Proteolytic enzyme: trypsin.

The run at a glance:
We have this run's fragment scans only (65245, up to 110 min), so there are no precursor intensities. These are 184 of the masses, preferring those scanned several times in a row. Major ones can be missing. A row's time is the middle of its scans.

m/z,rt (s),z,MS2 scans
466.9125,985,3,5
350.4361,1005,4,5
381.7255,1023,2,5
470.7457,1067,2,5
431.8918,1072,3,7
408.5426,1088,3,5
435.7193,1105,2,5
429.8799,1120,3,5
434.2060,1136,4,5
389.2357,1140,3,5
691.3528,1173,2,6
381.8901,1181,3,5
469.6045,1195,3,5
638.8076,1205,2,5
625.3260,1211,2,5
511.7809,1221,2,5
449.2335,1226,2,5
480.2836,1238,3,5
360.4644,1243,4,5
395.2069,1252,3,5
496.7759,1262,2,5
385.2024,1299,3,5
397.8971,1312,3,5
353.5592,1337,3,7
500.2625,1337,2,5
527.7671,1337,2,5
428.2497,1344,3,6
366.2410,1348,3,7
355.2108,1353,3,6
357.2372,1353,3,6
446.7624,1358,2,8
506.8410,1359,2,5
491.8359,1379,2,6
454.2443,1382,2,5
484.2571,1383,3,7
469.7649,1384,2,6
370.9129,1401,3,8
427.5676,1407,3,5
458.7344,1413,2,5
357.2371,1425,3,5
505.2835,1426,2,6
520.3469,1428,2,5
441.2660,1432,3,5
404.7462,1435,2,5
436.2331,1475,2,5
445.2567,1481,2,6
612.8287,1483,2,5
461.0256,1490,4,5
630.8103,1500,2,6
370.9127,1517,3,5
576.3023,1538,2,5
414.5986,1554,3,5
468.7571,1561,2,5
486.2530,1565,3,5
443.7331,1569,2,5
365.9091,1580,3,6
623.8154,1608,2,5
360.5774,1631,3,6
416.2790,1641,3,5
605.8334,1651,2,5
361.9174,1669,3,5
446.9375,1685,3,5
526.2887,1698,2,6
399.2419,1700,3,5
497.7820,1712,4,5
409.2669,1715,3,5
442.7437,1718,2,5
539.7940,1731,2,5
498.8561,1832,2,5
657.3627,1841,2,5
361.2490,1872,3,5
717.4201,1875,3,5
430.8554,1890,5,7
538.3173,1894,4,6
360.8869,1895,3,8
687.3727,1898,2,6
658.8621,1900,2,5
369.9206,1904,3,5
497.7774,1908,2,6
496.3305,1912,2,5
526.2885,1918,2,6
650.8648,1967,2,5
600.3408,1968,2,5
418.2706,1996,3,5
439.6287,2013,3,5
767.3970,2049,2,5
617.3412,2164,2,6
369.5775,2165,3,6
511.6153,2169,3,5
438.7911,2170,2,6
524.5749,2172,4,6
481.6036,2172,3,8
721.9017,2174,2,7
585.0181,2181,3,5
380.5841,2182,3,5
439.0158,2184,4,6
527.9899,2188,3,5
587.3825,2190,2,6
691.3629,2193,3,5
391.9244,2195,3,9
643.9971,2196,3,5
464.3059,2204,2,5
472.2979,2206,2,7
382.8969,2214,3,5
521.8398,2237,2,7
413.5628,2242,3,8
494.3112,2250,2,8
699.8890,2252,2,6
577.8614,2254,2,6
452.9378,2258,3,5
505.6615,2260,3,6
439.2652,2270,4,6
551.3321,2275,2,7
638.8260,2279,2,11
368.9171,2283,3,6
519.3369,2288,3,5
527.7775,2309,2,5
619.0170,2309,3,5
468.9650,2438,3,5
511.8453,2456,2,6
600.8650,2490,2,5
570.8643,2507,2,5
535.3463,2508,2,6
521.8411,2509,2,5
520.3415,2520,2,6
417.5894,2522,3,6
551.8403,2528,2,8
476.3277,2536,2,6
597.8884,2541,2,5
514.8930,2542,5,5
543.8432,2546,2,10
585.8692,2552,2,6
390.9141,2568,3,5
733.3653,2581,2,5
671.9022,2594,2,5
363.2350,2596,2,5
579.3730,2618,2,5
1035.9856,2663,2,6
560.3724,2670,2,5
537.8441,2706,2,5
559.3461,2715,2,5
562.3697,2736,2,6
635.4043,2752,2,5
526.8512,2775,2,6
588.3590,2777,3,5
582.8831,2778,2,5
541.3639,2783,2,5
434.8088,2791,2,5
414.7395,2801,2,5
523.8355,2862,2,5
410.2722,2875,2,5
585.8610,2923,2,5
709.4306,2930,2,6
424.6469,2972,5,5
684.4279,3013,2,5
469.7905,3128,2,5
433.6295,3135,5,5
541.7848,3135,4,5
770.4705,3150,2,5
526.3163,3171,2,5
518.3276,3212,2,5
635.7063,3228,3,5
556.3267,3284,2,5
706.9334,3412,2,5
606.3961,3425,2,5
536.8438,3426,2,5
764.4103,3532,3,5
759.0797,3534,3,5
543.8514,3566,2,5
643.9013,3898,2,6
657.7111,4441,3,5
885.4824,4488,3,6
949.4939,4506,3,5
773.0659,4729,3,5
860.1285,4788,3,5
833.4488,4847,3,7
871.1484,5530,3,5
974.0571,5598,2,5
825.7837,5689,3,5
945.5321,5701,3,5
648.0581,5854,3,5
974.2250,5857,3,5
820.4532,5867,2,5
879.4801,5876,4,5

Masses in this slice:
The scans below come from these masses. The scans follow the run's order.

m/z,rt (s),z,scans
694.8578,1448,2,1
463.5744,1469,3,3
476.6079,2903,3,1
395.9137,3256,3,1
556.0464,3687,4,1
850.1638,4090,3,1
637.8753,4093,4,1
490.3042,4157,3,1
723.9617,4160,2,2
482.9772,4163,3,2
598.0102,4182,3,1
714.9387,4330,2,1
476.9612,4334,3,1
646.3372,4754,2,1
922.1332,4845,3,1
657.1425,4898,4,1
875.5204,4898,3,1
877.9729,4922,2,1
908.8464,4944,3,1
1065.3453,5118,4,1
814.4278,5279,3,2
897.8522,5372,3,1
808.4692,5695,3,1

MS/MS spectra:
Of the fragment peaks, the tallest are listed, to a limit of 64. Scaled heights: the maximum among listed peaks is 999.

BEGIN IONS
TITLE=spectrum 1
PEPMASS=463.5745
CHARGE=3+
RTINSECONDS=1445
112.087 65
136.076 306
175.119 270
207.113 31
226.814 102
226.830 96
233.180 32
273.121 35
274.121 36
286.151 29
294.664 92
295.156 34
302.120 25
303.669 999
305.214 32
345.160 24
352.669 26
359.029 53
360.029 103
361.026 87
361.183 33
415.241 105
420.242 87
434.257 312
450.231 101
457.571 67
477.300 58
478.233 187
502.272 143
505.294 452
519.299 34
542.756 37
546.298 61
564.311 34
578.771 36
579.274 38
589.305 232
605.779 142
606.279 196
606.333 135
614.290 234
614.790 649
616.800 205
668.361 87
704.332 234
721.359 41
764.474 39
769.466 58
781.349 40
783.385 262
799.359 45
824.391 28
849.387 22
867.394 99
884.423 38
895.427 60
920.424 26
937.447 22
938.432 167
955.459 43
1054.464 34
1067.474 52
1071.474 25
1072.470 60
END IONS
Fragment annotation: {"y1 +R": 175.119, "y4 +STR": 519.299, "y5 +S": 606.333, "y5++": 303.669, "y6 +D": 721.359, "y6++": 361.183, "y7 +Y": 884.423, "y8 +A": 955.459, "y8++": 478.233, "b1 +[TMTpro]-E": 434.257, "b2 +A": 505.294, "b3 +Y": 668.361, "b4 +D": 783.385, "y3-NH3": 415.241, "y4-NH3": 502.272, "y5-NH3": 589.305, "y5-H2O++": 294.664, "y5-NH3++": 295.156, "y6-NH3": 704.332, "y6-NH3++": 352.669, "y7-NH3": 867.394, "y8-H2O": 937.447, "y8-NH3": 938.432, "a2": 477.300, "precursor-H2O+++": 457.571, "immonium R-NH3": 112.087, "immonium Y": 136.076, "tag ion": 305.214}
Potential peptides: {"[TMTpro]-EAYDSSTRR": 0.99}

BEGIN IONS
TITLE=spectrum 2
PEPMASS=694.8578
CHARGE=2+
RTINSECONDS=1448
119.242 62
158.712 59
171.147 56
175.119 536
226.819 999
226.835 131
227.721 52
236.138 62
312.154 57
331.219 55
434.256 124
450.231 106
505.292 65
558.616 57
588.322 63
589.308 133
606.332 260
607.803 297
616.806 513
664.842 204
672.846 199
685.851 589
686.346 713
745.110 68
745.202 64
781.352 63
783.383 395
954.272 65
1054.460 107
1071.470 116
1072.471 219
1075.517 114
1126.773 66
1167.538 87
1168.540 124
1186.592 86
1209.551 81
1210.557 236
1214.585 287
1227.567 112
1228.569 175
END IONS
Same neutral mass as scan 1, at another charge and at about the same time. Recurring here: scan 1's b1, b2, b4, y1 and y5.
Fragment annotation: {"y1 +R": 175.119, "y2 +R": 331.219, "y5 +SST": 606.332, "b1 +[TMTpro]-E": 434.256, "b2 +A": 505.292, "b4 +YD": 783.383, "b8": 1214.585, "b8++": 607.803, "y5-H2O": 588.322, "y5-NH3": 589.308, "precursor-H2O++": 685.851, "precursor-NH3++": 686.346}
Potential peptides: {"[TMTpro]-EAYDSSTRR": 0.95}

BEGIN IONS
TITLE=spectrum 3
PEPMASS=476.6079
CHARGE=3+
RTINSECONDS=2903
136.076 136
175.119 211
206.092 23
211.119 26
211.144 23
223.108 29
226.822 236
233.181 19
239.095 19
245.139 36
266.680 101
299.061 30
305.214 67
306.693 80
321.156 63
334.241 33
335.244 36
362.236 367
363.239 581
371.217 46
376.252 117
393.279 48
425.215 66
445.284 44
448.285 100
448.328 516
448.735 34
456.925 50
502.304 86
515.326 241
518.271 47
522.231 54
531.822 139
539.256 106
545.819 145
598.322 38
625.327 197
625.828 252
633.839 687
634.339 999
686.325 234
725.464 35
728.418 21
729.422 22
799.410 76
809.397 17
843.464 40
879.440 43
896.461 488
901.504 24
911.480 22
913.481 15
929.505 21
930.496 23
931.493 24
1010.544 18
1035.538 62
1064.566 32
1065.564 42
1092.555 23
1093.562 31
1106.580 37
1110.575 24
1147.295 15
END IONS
Fragment annotation: {"y1 +R": 175.119, "y3 +SY": 425.215, "y4 +N": 539.256, "y5 +F": 686.325, "y6 +L": 799.410, "y7 +P": 896.461, "y7++": 448.735, "b1 +[TMTpro]-A": 376.252, "b2++ +R": 266.680, "b5++ +PLF": 445.284, "b6++ +N": 502.304, "b7++ +S": 545.819, "y2-NH3": 321.156, "y4-NH3": 522.231, "y7-NH3": 879.440, "y8-NH3": 1035.538, "y8-NH3++": 518.271, "b2-NH3": 515.326, "b3-NH3++": 306.693, "b4-NH3": 725.464, "b4-NH3++": 363.239, "PL internal": 211.144, "immonium Y": 136.076, "tag ion": 305.214}
Potential peptides: {"[TMTpro]-ARPLFNSYR": 0.99}

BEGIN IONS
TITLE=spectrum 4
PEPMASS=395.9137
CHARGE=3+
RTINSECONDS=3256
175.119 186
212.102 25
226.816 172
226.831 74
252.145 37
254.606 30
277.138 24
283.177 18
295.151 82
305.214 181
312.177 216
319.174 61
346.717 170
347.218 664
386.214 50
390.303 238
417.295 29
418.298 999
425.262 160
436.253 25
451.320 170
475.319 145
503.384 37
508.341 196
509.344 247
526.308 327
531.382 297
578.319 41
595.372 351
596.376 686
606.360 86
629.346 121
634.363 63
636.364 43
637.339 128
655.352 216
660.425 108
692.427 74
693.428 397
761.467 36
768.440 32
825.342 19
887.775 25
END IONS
Fragment annotation: {"y1 +R": 175.119, "y2 +H": 312.177, "y3 +L": 425.262, "y4 +T": 526.308, "y5 +E": 655.352, "y6 +I": 768.440, "b1 +[TMTpro]-L": 418.298, "b2 +I": 531.382, "b3 +E": 660.425, "b4 +T": 761.467, "y2-NH3": 295.151, "y5-H2O": 637.339, "y5-H2O++": 319.174, "a1": 390.303, "a2": 503.384, "tag ion": 305.214}
Potential peptides: {"[TMTpro]-LIETLHR": 0.99}

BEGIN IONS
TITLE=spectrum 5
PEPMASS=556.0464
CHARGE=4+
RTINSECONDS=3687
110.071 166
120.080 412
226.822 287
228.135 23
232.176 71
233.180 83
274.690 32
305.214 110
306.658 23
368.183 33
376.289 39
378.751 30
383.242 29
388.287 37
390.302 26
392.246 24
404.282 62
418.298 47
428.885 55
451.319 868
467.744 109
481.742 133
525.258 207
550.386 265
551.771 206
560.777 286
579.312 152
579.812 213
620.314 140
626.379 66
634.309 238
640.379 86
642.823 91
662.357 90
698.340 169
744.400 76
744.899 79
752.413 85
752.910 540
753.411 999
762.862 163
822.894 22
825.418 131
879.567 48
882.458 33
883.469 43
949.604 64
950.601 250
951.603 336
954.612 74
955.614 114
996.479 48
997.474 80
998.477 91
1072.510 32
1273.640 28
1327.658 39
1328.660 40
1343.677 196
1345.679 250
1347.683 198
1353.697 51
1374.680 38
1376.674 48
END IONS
Fragment annotation: {"y1 +K[TMTpro]": 451.319, "y2 +V": 550.386, "b3 +[TMTpro]-YGH": 662.357, "b4 +Y": 825.418, "b5++ +H": 481.742, "b6++ +S": 525.258, "b7++ +A": 560.777, "b8++ +F": 634.309, "b9++ +Q": 698.340, "b10++ +E": 762.862, "b7-H2O++": 551.771, "immonium H": 110.071, "immonium F": 120.080, "tag ion": 305.214}
Potential peptides: {"[TMTpro]-YGHYHSAFQEFVK[TMTpro]": 0.99}

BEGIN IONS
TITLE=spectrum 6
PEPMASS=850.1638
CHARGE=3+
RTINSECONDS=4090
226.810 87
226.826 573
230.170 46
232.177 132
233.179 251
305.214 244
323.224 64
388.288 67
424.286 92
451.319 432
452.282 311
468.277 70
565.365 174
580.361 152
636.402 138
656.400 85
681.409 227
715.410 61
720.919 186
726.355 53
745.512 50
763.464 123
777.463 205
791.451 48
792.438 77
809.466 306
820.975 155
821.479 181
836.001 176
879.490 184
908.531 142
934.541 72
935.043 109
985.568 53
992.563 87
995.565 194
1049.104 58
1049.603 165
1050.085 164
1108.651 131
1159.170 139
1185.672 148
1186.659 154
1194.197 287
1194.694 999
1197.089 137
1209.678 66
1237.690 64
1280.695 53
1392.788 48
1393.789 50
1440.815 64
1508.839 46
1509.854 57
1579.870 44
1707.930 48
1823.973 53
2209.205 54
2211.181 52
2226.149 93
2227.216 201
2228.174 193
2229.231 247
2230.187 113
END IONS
Fragment annotation: {"y1 +K[TMTpro]": 451.319, "y2 +E": 580.361, "y3 +T": 681.409, "y4 +Q": 809.466, "y5 +V": 908.531, "y6 +S": 995.565, "y7 +L": 1108.651, "y8 +E": 1237.690, "y12++": 992.563, "y13++ +L": 1049.104, "b1 +[TMTpro]-F": 452.282, "b2 +L": 565.365, "b3 +A": 636.402, "b5 +QD": 879.490, "b6++ +K[TMTpro]": 656.400, "b7++ +E": 720.919, "b8++ +L": 777.463, "b9++ +S": 820.975, "b11++ +VQ": 934.541, "y4-H2O": 791.451, "y4-NH3": 792.438, "a1": 424.286, "tag ion": 305.214, "b9++ iso1": 821.479, "b11++ iso1": 935.043}
Potential peptides: {"[TMTpro]-FLAQDK[TMTpro]ELSVQTEK[TMTpro]": 0.99}

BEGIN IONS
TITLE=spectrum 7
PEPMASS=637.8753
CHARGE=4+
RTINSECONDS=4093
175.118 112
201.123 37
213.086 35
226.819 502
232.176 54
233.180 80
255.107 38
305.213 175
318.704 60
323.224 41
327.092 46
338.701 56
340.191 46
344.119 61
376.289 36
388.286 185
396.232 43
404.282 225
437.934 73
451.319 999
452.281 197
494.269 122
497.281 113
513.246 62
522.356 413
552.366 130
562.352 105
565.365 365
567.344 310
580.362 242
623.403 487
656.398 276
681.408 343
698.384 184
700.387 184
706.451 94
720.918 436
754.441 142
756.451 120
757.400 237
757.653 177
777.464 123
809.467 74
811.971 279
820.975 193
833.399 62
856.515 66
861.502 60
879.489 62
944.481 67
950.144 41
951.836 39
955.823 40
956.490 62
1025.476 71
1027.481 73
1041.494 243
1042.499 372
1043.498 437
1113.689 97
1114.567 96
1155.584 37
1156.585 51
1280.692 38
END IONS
Same neutral mass as scan 6, at another charge and at about the same time. Shared peaks include that scan's b6++, b7++, b8++, b9++, y1, y2, y3 and y4.
Fragment annotation: {"y1 +K[TMTpro]": 451.319, "y2 +E": 580.362, "y3 +T": 681.408, "y4 +Q": 809.467, "b1 +[TMTpro]-F": 452.281, "b2 +L": 565.365, "b5 +AQD": 879.489, "b6++ +K[TMTpro]": 656.398, "b7++ +E": 720.918, "b8++ +L": 777.464, "b9++ +S": 820.975, "y2-H2O": 562.352, "y4-H2O++": 396.232, "b9-H2O++": 811.971, "b10-H2O++": 861.502, "tag ion": 305.213}
Potential peptides: {"[TMTpro]-FLAQDK[TMTpro]ELSVQTEK[TMTpro]": 0.99}
Further peaks fit a co-eluting peptide: [TMTpro]-VYMGNGDIMTAK[TMTpro]/3 at m/z 636.68, with y2 522.356, b2 567.344, y3 623.403, b3 698.384, y4 754.441, b7 1041.494

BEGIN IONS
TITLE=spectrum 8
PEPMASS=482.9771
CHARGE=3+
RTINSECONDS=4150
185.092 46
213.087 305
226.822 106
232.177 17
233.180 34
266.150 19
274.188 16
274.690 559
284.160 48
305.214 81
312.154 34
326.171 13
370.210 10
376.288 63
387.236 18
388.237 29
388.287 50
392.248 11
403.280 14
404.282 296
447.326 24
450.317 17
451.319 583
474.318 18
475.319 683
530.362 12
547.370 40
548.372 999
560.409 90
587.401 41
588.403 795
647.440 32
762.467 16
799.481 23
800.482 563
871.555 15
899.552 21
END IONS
Fragment annotation: {"y1 +K[TMTpro]": 451.319, "y2 +P": 548.372, "y2++": 274.690, "y3 +V": 647.440, "y4 +D": 762.467, "b1 +[TMTpro]-V": 404.282, "b2 +A": 475.319, "b3 +L": 588.403, "b5 +PD": 800.482, "b6 +V": 899.552, "y2-H2O": 530.362, "a1": 376.288, "a2": 447.326, "a3": 560.409, "a6": 871.555, "PD-CO internal": 185.092, "PD internal": 213.087, "PDV internal": 312.154, "LPD internal": 326.171, "tag ion": 305.214}
Potential peptides: {"[TMTpro]-VALPDVPK[TMTpro]": 0.99}

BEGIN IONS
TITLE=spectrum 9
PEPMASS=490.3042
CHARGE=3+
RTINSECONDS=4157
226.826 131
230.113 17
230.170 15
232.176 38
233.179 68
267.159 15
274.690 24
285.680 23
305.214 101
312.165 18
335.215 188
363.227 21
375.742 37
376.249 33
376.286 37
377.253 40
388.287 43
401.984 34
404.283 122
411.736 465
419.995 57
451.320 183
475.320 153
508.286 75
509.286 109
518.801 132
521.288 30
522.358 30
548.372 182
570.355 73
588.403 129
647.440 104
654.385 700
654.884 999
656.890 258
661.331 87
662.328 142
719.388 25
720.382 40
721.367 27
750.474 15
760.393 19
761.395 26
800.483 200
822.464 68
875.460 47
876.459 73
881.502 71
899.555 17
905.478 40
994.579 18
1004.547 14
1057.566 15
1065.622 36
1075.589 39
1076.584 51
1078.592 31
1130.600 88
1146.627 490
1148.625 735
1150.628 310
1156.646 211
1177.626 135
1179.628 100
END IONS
Fragment annotation: {"y1 +K[TMTpro]": 451.320, "y2 +P": 548.372, "y2++": 274.690, "y3 +V": 647.440, "y5 +PD[Cation:Na]": 881.502, "y6 +L": 994.579, "y7 +A": 1065.622, "b1 +[TMTpro]-V": 404.283, "b2 +A": 475.320, "b3 +L": 588.403, "b5 +PD[Cation:Na]": 822.464, "a1": 376.286, "tag ion": 305.214}
Potential peptides: {"[TMTpro]-VALPDVPK[TMTpro] + a sodium ion in place of a proton (+21.982 Da) (site open)": 0.40}

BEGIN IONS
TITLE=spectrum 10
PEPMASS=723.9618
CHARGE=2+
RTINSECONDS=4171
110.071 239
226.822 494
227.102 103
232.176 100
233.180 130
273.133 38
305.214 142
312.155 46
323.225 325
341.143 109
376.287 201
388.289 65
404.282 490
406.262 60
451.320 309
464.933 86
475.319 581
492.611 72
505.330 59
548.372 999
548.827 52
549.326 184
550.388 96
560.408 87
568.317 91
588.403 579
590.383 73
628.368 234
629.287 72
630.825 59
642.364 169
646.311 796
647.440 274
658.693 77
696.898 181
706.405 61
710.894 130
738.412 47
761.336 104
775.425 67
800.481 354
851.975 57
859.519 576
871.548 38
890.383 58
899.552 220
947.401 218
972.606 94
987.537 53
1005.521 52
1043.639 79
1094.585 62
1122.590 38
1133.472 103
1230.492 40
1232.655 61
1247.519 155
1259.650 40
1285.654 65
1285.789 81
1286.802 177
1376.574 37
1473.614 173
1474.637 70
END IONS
The same neutral mass as scan 8, in a different charge state and at about the same time. The peaks in common include scan 8's b1, b2, b3, b5, b6, y1, y2 and y3.
Fragment annotation: {"y1 +K[TMTpro]": 451.320, "y2 +P": 548.372, "y3 +V": 647.440, "y5 +PD": 859.519, "y6 +L": 972.606, "y7 +A": 1043.639, "b1 +[TMTpro]-V": 404.282, "b2 +A": 475.319, "b3 +L": 588.403, "b5 +PD": 800.481, "b6 +V": 899.552, "a1": 376.287, "a3": 560.408, "PDV internal": 312.155, "tag ion": 305.214}
Potential peptides: {"[TMTpro]-VALPDVPK[TMTpro]": 0.99}

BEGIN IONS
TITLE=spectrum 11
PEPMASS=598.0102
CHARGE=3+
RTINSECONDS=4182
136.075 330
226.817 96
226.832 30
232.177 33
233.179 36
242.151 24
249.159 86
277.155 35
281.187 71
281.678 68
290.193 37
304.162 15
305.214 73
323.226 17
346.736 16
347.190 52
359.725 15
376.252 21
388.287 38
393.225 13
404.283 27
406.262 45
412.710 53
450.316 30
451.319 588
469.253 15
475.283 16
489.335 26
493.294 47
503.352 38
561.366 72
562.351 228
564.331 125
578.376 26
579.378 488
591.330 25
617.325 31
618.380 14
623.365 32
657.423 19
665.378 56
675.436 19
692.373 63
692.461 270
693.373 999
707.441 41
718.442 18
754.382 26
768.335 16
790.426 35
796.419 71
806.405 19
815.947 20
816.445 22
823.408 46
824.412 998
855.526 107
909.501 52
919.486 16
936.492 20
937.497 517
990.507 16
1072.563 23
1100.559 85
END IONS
Fragment annotation: {"y1 +K[TMTpro]": 451.319, "y2 +Q": 579.378, "y2++": 290.193, "y3 +L": 692.461, "y3++": 346.736, "y4 +Y": 855.526, "b1 +[TMTpro]-T": 406.262, "b2 +S": 493.294, "b3 +A": 564.331, "b4 +E": 693.373, "b5 +M": 824.412, "b6 +L": 937.497, "b7 +Y": 1100.559, "y2-H2O": 561.366, "y2-NH3": 562.351, "y2-NH3++": 281.678, "y3-NH3": 675.436, "b2-H2O": 475.283, "b5-H2O": 806.405, "b6-H2O": 919.486, "a4": 665.378, "a5": 796.419, "a6": 909.501, "a7": 1072.563, "LQ internal": 242.151, "LY-CO internal": 249.159, "LY internal": 277.155, "immonium Y": 136.075, "tag ion": 305.214}
Potential peptides: {"[TMTpro]-TSAEMLYLQK[TMTpro]": 0.99}

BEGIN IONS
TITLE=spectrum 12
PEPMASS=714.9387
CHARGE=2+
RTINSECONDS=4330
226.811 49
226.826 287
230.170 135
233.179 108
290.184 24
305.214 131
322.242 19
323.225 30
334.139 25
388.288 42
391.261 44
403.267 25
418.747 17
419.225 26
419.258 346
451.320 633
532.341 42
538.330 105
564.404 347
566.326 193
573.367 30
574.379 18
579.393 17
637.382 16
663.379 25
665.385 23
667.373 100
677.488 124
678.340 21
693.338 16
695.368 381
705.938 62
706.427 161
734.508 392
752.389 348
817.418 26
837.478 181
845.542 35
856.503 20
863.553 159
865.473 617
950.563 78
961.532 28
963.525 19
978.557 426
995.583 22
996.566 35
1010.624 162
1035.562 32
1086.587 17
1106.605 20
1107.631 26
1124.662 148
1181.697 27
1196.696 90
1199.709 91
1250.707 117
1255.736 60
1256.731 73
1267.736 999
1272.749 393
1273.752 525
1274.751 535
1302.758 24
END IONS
Fragment annotation: {"y1 +K[TMTpro]": 451.320, "y2 +I": 564.404, "y3 +L": 677.488, "y4 +G": 734.508, "y5 +E": 863.553, "y6 +F": 1010.624, "b1 +[TMTpro]-N": 419.258, "b2 +F": 566.326, "b3 +E": 695.368, "b4 +G": 752.389, "b5 +L": 865.473, "b6 +I": 978.557, "y5-H2O": 845.542, "b3-NH3": 678.340, "b6-NH3": 961.532, "a1": 391.261, "a2": 538.330, "a3": 667.373, "a5": 837.478, "a6": 950.563, "precursor-H2O++": 705.938, "precursor-NH3++": 706.427, "FEG internal": 334.139, "tag ion": 305.214}
Potential peptides: {"[TMTpro]-NFEGLIK[TMTpro]": 0.99}

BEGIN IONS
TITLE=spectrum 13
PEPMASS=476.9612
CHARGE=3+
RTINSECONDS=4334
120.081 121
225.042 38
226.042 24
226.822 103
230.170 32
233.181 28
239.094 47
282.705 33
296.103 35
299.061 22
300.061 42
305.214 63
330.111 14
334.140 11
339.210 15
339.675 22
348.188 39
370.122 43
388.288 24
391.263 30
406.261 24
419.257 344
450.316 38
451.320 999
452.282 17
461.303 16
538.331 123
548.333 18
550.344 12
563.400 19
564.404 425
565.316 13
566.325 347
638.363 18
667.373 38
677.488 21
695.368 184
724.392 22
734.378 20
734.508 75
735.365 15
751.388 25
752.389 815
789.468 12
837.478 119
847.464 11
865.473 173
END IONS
The same neutral mass as scan 12, in a different charge state and at about the same time. Recurring here: that scan's b2, b3, b4, b5, y1, y2, y3 and y4.
Fragment annotation: {"y1 +K[TMTpro]": 451.320, "y2 +I": 564.404, "y2++": 282.705, "y3 +L": 677.488, "y4 +G": 734.508, "b1 +[TMTpro]-N": 419.257, "b2 +F": 566.325, "b3 +E": 695.368, "b4 +G": 752.389, "b5 +L": 865.473, "b4-H2O": 734.378, "b4-NH3": 735.365, "b5-H2O": 847.464, "a1": 391.263, "a2": 538.331, "a3": 667.373, "a4": 724.392, "a5": 837.478, "FEG internal": 334.140, "immonium F": 120.081, "tag ion": 305.214}
Potential peptides: {"[TMTpro]-NFEGLIK[TMTpro]": 0.99}

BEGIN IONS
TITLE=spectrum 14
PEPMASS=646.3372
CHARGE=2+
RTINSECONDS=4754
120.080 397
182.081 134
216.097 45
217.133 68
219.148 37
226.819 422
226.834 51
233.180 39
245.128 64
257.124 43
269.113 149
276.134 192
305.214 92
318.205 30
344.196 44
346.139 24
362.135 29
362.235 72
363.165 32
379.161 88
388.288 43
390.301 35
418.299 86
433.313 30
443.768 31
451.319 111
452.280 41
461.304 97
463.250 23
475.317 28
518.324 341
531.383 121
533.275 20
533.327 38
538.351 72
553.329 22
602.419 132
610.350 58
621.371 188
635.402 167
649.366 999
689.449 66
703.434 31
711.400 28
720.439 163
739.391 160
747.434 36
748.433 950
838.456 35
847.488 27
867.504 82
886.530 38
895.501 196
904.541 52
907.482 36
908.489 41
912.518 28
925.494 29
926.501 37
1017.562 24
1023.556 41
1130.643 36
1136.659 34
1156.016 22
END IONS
Fragment annotation: {"y1 +Y": 182.081, "y2 +S": 269.113, "b1 +[TMTpro]-G": 362.235, "b2 +V": 461.304, "b3 +G": 518.324, "b4 +M": 649.366, "b5 +V": 748.433, "b6 +F": 895.501, "b7 +Q": 1023.556, "y3-H2O": 379.161, "a2": 433.313, "a4": 621.371, "a5": 720.439, "a6": 867.504, "QS internal": 216.097, "FQ internal": 276.134, "FQS internal": 363.165, "immonium F": 120.080, "tag ion": 305.214}
Potential peptides: {"[TMTpro]-GVGMVFQSY": 0.99}

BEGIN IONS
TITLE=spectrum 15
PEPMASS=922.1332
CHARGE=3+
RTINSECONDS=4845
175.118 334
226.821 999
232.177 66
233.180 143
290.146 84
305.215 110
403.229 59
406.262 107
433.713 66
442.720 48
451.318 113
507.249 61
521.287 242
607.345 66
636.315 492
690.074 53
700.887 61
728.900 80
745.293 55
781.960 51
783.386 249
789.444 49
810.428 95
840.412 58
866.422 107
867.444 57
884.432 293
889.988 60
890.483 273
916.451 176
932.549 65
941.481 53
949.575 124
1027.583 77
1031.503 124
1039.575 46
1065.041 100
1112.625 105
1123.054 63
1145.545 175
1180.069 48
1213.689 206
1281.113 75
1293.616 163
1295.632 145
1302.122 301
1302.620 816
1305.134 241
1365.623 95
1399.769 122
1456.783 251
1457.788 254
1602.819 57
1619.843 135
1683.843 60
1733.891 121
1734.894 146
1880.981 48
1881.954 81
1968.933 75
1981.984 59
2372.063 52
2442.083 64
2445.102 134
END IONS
Fragment annotation: {"y1 +R": 175.118, "y2 +D": 290.146, "y3 +L": 403.229, "y5 +NK[TMTpro]": 949.575, "y6 +Y": 1112.625, "y7 +T": 1213.689, "y7++": 607.345, "y8 +W": 1399.769, "y9 +G": 1456.783, "y9++": 728.900, "y10 +Y": 1619.843, "y10++": 810.428, "y11 +N": 1733.891, "y11++": 867.444, "y12 +F": 1880.981, "y13 +T": 1981.984, "y14++ +F": 1065.041, "y16++ +DD": 1180.069, "b1 +[TMTpro]-T": 406.262, "b2 +D": 521.287, "b3 +D": 636.315, "b4 +F": 783.386, "b5 +T": 884.432, "b6 +F": 1031.503, "b7 +N": 1145.545, "b9 +YG": 1365.623, "b16++": 1295.632, "y5-NH3": 932.549, "y10-NH3": 1602.819, "b5-H2O": 866.422, "precursor-NH3+++": 916.451, "tag ion": 305.215, "y9 iso1": 1457.788, "y11 iso1": 1734.894}
Potential peptides: {"[TMTpro]-TDDFTFNYGWTYNK[TMTpro]LDR": 0.99}

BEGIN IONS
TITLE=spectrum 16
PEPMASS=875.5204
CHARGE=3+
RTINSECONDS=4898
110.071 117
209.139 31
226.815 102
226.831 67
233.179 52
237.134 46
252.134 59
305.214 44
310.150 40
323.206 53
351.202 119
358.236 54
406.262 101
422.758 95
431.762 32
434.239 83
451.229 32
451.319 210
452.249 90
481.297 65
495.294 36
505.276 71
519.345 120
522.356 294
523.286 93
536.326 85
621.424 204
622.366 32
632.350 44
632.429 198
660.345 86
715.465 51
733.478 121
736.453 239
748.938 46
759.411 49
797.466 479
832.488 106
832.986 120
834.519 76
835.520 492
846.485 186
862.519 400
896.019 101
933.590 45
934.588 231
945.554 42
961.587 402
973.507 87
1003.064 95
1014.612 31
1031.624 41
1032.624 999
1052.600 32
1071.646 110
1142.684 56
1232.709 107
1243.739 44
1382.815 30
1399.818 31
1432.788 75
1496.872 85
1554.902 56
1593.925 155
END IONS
Fragment annotation: {"y1 +K[TMTpro]": 451.319, "y2 +A": 522.356, "y3 +V": 621.424, "y4 +D": 736.453, "y5 +V": 835.520, "y6 +V": 934.588, "y7 +H": 1071.646, "y7++": 536.326, "y8 +A": 1142.684, "y9 +T": 1243.739, "y9++": 622.366, "y11 +GV": 1399.818, "y12 +P": 1496.872, "y12++": 748.938, "y13 +P": 1593.925, "y13++": 797.466, "y14++ +A": 832.986, "b1 +[TMTpro]-T": 406.262, "b2 +L": 519.345, "b3 +L": 632.429, "b4 +T": 733.478, "b4-H2O": 715.465, "b7-NH3": 1014.612, "HV-CO internal": 209.139, "HV internal": 237.134, "PPG internal": 252.134, "TAH internal": 310.150, "PPGV internal": 351.202, "HVVD internal": 451.229, "PPGVT internal": 452.249, "PPGVTA internal": 523.286, "immonium H": 110.071, "tag ion": 305.214}
Potential peptides: {"[TMTpro]-TLLTQVAPPGVTAHVVDVAK[TMTpro]": 0.90}

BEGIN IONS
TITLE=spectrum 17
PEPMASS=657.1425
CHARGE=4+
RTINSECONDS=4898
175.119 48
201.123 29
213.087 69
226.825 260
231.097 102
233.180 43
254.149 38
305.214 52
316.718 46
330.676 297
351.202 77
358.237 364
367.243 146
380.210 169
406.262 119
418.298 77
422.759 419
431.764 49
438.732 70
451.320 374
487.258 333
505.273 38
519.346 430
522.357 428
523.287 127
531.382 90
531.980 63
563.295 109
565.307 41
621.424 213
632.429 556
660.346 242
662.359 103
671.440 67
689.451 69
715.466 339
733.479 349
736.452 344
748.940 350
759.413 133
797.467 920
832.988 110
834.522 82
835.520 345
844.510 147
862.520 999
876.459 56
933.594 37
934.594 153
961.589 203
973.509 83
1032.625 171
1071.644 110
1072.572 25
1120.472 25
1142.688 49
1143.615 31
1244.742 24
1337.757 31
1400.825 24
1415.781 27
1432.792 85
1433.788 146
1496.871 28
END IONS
Against scan 16, this peptide measures about 1.00 Da heavier. Shared peaks include that scan's y5, y6, y7, y8, y12, y12++, y13++ and y14++.
Fragment annotation: {"y1 +K[TMTpro]": 451.320, "y2 +A": 522.357, "y3 +V": 621.424, "y4 +D": 736.452, "y5 +V": 835.520, "y6 +V": 934.594, "y7 +H": 1071.644, "y8 +A": 1142.688, "y12": 1496.871, "y12++": 748.940, "y13++ +P": 797.467, "y13+++": 531.980, "y14++ +A": 832.988, "b1 +[TMTpro]-T": 406.262, "b2 +L": 519.346, "b3 +L": 632.429, "b4 +T": 733.479, "b5 +Q[Deamidated]": 862.520, "b6 +V": 961.589, "b7 +A": 1032.625, "b4-H2O": 715.466, "b5-H2O": 844.510, "a5": 834.522, "a6": 933.594, "VT internal": 201.123, "TQ[Deamidated]-H2O internal": 213.087, "TQ[Deamidated] internal": 231.097, "PGV internal": 254.149, "PPGV internal": 351.202, "PPGVTA internal": 523.287, "PGVTAH internal": 563.295, "tag ion": 305.214}
Potential peptides: {"[TMTpro]-TLLTQ[Deamidated]VAPPGVTAHVVDVAK[TMTpro]": 0.99}

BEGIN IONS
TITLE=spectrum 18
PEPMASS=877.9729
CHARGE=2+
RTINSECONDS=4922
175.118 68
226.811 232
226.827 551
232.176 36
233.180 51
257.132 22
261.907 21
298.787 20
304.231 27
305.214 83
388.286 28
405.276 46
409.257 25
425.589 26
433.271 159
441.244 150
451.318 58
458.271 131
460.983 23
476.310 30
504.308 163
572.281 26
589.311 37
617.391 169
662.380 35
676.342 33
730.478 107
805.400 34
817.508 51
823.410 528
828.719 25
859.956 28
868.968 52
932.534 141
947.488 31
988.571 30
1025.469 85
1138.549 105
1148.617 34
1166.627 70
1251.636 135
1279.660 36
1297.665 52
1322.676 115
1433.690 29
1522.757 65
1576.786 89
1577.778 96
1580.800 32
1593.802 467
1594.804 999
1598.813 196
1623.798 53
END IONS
Fragment annotation: {"y1 +R": 175.118, "y4 +PSV": 458.271, "y5 +M": 589.311, "y6 +S": 676.342, "y7 +F": 823.410, "y9 +SD": 1025.469, "y10 +L": 1138.549, "y11 +L": 1251.636, "y12 +A": 1322.676, "b1 +[TMTpro]-Q": 433.271, "b2 +A": 504.308, "b3 +L": 617.391, "b4 +L": 730.478, "b5 +S": 817.508, "b6 +D": 932.534, "b8 +FS": 1166.627, "b9 +M": 1297.665, "y4-NH3": 441.244, "y5-NH3": 572.281, "y7-H2O": 805.400, "b8-H2O": 1148.617, "b9-H2O": 1279.660, "a1": 405.276, "a2": 476.310, "precursor-H2O++": 868.968, "tag ion": 305.214}
Potential peptides: {"[TMTpro]-QALLSDFSMPSVR": 0.99}

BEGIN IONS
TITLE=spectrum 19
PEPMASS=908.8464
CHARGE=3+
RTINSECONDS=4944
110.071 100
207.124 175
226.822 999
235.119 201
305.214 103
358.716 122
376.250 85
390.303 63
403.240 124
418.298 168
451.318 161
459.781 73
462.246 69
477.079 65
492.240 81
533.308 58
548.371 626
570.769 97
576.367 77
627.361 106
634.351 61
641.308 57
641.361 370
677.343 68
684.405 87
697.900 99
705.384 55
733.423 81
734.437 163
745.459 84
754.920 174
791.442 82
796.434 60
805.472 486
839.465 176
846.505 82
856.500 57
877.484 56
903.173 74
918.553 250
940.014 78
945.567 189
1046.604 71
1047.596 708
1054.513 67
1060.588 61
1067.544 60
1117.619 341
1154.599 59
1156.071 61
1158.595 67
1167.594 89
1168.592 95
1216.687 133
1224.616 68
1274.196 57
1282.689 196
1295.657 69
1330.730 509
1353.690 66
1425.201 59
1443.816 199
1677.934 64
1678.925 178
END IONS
Fragment annotation: {"y5": 533.308, "y6 +T": 634.351, "y7 +V": 733.423, "y8 +L": 846.505, "y9 +V": 945.567, "y10 +D": 1060.588, "y11 +G": 1117.619, "y12 +V": 1216.687, "y13 +N": 1330.730, "y14 +I": 1443.816, "y16 +PH": 1677.934, "y16++": 839.465, "b1 +[TMTpro]-I": 418.298, "b3 +GT": 576.367, "b5 +TG": 734.437, "b6 +A": 805.472, "b7 +I": 918.553, "b8 +Q[Deamidated]": 1047.596, "b10++ +PH": 641.361, "b11++ +I": 697.900, "b12++ +N": 754.920, "b16++": 940.014, "a1": 390.303, "a3": 548.371, "precursor-NH3+++": 903.173, "PH-CO internal": 207.124, "PH internal": 235.119, "PHIN internal": 462.246, "immonium H": 110.071, "tag ion": 305.214}
Potential peptides: {"[TMTpro]-IGTTGAIQ[Deamidated]PHINVGDVLVTTASVR": 0.99}

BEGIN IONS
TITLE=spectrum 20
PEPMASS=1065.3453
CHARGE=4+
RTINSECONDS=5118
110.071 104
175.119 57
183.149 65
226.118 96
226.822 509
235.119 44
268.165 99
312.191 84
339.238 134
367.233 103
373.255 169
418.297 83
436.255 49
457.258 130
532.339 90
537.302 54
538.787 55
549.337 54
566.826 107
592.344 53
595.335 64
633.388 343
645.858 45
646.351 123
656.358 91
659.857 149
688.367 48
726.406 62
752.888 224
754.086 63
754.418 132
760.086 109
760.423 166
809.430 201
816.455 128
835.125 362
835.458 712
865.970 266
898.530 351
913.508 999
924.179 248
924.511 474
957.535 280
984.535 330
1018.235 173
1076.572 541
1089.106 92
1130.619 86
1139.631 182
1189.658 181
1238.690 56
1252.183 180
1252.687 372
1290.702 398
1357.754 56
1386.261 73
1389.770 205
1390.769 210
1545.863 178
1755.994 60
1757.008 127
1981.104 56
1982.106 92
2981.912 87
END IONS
Fragment annotation: {"y1 +R": 175.119, "y3 +VV": 373.255, "y6 +SAD": 646.351, "y8 +GI": 816.455, "y9 +P": 913.508, "y9++": 457.258, "y10 +Y": 1076.572, "y10++": 538.787, "y12 +TI": 1290.702, "y12++": 645.858, "y13 +V": 1389.770, "y15 +GV": 1545.863, "y17 +PI": 1755.994, "y19 +PQ": 1981.104, "b1 +[TMTpro]-L": 418.297, "b2 +N": 532.339, "b3 +T": 633.388, "b6 +PPA": 898.530, "b8++ +PH": 566.826, "b9 +G": 1189.658, "b9++": 595.335, "b10++ +E": 659.857, "b11++ +G": 688.367, "b12++ +E": 752.888, "b13++ +L": 809.430, "b14++ +I": 865.970, "b16+++ +VH": 656.358, "b18++ +PI": 1089.106, "b18+++": 726.406, "b19++ +T": 1139.631, "b19+++": 760.086, "b21++ +PQ": 1252.183, "b21+++": 835.125, "b24+++ +PIG": 924.179, "b19-H2O++": 1130.619, "PQ internal": 226.118, "PH internal": 235.119, "PIG internal": 268.165, "PIT internal": 312.191, "PIGV internal": 367.233, "PQPI internal": 436.255, "PITPQ internal": 537.302, "PQPIGV internal": 592.344, "immonium H": 110.071, "b19+++ iso1": 760.423, "b21+++ iso1": 835.458, "b24+++ iso1": 924.511, "b21++ iso1": 1252.687, "y13 iso1": 1390.769, "y19 iso1": 1982.106}
Potential peptides: {"[TMTpro]-LNTPPAPHGEGELIVHPITPQPIGVVTIYPGISADVVR": 0.99}

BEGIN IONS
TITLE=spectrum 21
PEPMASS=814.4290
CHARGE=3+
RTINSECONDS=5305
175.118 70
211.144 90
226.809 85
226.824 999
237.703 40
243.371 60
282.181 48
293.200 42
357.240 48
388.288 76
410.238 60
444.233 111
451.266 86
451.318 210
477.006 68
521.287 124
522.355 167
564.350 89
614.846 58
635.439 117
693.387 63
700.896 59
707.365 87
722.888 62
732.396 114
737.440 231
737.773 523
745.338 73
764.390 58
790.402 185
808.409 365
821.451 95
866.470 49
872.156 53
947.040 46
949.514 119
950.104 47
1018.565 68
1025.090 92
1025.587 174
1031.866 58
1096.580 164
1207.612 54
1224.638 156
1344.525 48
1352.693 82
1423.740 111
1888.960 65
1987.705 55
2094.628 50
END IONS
Fragment annotation: {"y1 +R": 175.118, "y3 +YL": 451.266, "y4 +L": 564.350, "y5 +E": 693.387, "y6 +Q": 821.451, "y7 +Q": 949.514, "y8 +F": 1096.580, "y9 +Q": 1224.638, "y10 +Q": 1352.693, "y11 +A": 1423.740, "b2 +[TMTpro]-TD": 521.287, "b3 +W": 707.365, "b4 +T": 808.409, "b6 +PL": 1018.565, "y9-NH3": 1207.612, "b4-H2O": 790.402, "PLA internal": 282.181, "PLAQ internal": 410.238}
Potential peptides: {"[TMTpro]-TDWTPLAQQFQQELYLR": 0.99}

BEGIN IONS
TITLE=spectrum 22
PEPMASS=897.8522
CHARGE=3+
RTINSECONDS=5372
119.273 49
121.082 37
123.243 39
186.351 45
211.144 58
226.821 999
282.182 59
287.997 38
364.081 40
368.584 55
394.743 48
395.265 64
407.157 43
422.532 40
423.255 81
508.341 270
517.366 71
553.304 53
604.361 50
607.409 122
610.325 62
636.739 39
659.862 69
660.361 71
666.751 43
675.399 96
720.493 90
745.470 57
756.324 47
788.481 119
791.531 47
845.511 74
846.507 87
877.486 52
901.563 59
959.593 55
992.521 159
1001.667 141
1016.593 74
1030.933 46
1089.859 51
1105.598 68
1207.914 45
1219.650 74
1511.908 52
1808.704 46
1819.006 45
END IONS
Fragment annotation: {"y2 +GK[TMTpro]": 508.341, "y3 +V": 607.409, "y4 +L": 720.493, "y5 +A": 791.531, "y7 +PL": 1001.667, "b2 +[TMTpro]-VL": 517.366, "b6": 877.486, "b7 +D": 992.521, "b8 +L": 1105.598, "b9 +N": 1219.650, "PLA internal": 282.182, "PLAL internal": 395.265}
Potential peptides: {"[TMTpro]-VLSGTDDLNVASDVPLALVGK[TMTpro]": 0.99}

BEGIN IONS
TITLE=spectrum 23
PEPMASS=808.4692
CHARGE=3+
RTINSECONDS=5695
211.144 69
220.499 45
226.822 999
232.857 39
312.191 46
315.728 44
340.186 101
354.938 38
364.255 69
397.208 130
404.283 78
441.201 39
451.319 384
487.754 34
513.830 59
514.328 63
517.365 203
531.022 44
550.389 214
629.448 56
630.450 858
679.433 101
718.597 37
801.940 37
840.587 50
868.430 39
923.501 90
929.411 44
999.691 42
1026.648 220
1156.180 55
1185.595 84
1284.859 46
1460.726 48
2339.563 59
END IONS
Fragment annotation: {"y1 +K[TMTpro]": 451.319, "y2 +V": 550.389, "y3 +E": 679.433, "y5 +DE": 923.501, "y7 +DF": 1185.595, "b1 +[TMTpro]-V": 404.283, "b2 +I": 517.365, "b3 +I": 630.450, "b5 +PL": 840.587, "b7 +EG": 1026.648, "IP internal": 211.144, "PLE internal": 340.186, "PLEG internal": 397.208}
Potential peptides: {"[TMTpro]-VIIPLEGLVDFDEEVK[TMTpro]": 0.99}

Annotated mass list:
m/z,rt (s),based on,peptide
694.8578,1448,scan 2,[TMTpro]-EAYDSSTRR
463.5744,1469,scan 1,[TMTpro]-EAYDSSTRR
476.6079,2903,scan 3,[TMTpro]-ARPLFNSYR
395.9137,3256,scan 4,[TMTpro]-LIETLHR
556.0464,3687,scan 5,[TMTpro]-YGHYHSAFQEFVK[TMTpro]
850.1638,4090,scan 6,[TMTpro]-FLAQDK[TMTpro]ELSVQTEK[TMTpro]
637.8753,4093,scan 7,[TMTpro]-FLAQDK[TMTpro]ELSVQTEK[TMTpro]
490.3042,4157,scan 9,[TMTpro]-VALPDVPK[TMTpro] + a sodium ion in place of a proton (+21.982 Da) (site open) (only a guess)
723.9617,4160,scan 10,[TMTpro]-VALPDVPK[TMTpro]
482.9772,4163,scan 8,[TMTpro]-VALPDVPK[TMTpro]
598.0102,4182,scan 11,[TMTpro]-TSAEMLYLQK[TMTpro]
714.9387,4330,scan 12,[TMTpro]-NFEGLIK[TMTpro]
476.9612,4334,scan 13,[TMTpro]-NFEGLIK[TMTpro]
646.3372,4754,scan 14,[TMTpro]-GVGMVFQSY
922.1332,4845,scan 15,[TMTpro]-TDDFTFNYGWTYNK[TMTpro]LDR
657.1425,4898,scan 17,[TMTpro]-TLLTQ[Deamidated]VAPPGVTAHVVDVAK[TMTpro]
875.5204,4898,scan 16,[TMTpro]-TLLTQVAPPGVTAHVVDVAK[TMTpro]
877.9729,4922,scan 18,[TMTpro]-QALLSDFSMPSVR
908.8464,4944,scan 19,[TMTpro]-IGTTGAIQ[Deamidated]PHINVGDVLVTTASVR
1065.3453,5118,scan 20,[TMTpro]-LNTPPAPHGEGELIVHPITPQPIGVVTIYPGISADVVR
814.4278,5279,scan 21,[TMTpro]-TDWTPLAQQFQQELYLR
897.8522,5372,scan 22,[TMTpro]-VLSGTDDLNVASDVPLALVGK[TMTpro]
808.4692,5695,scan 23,[TMTpro]-VIIPLEGLVDFDEEVK[TMTpro]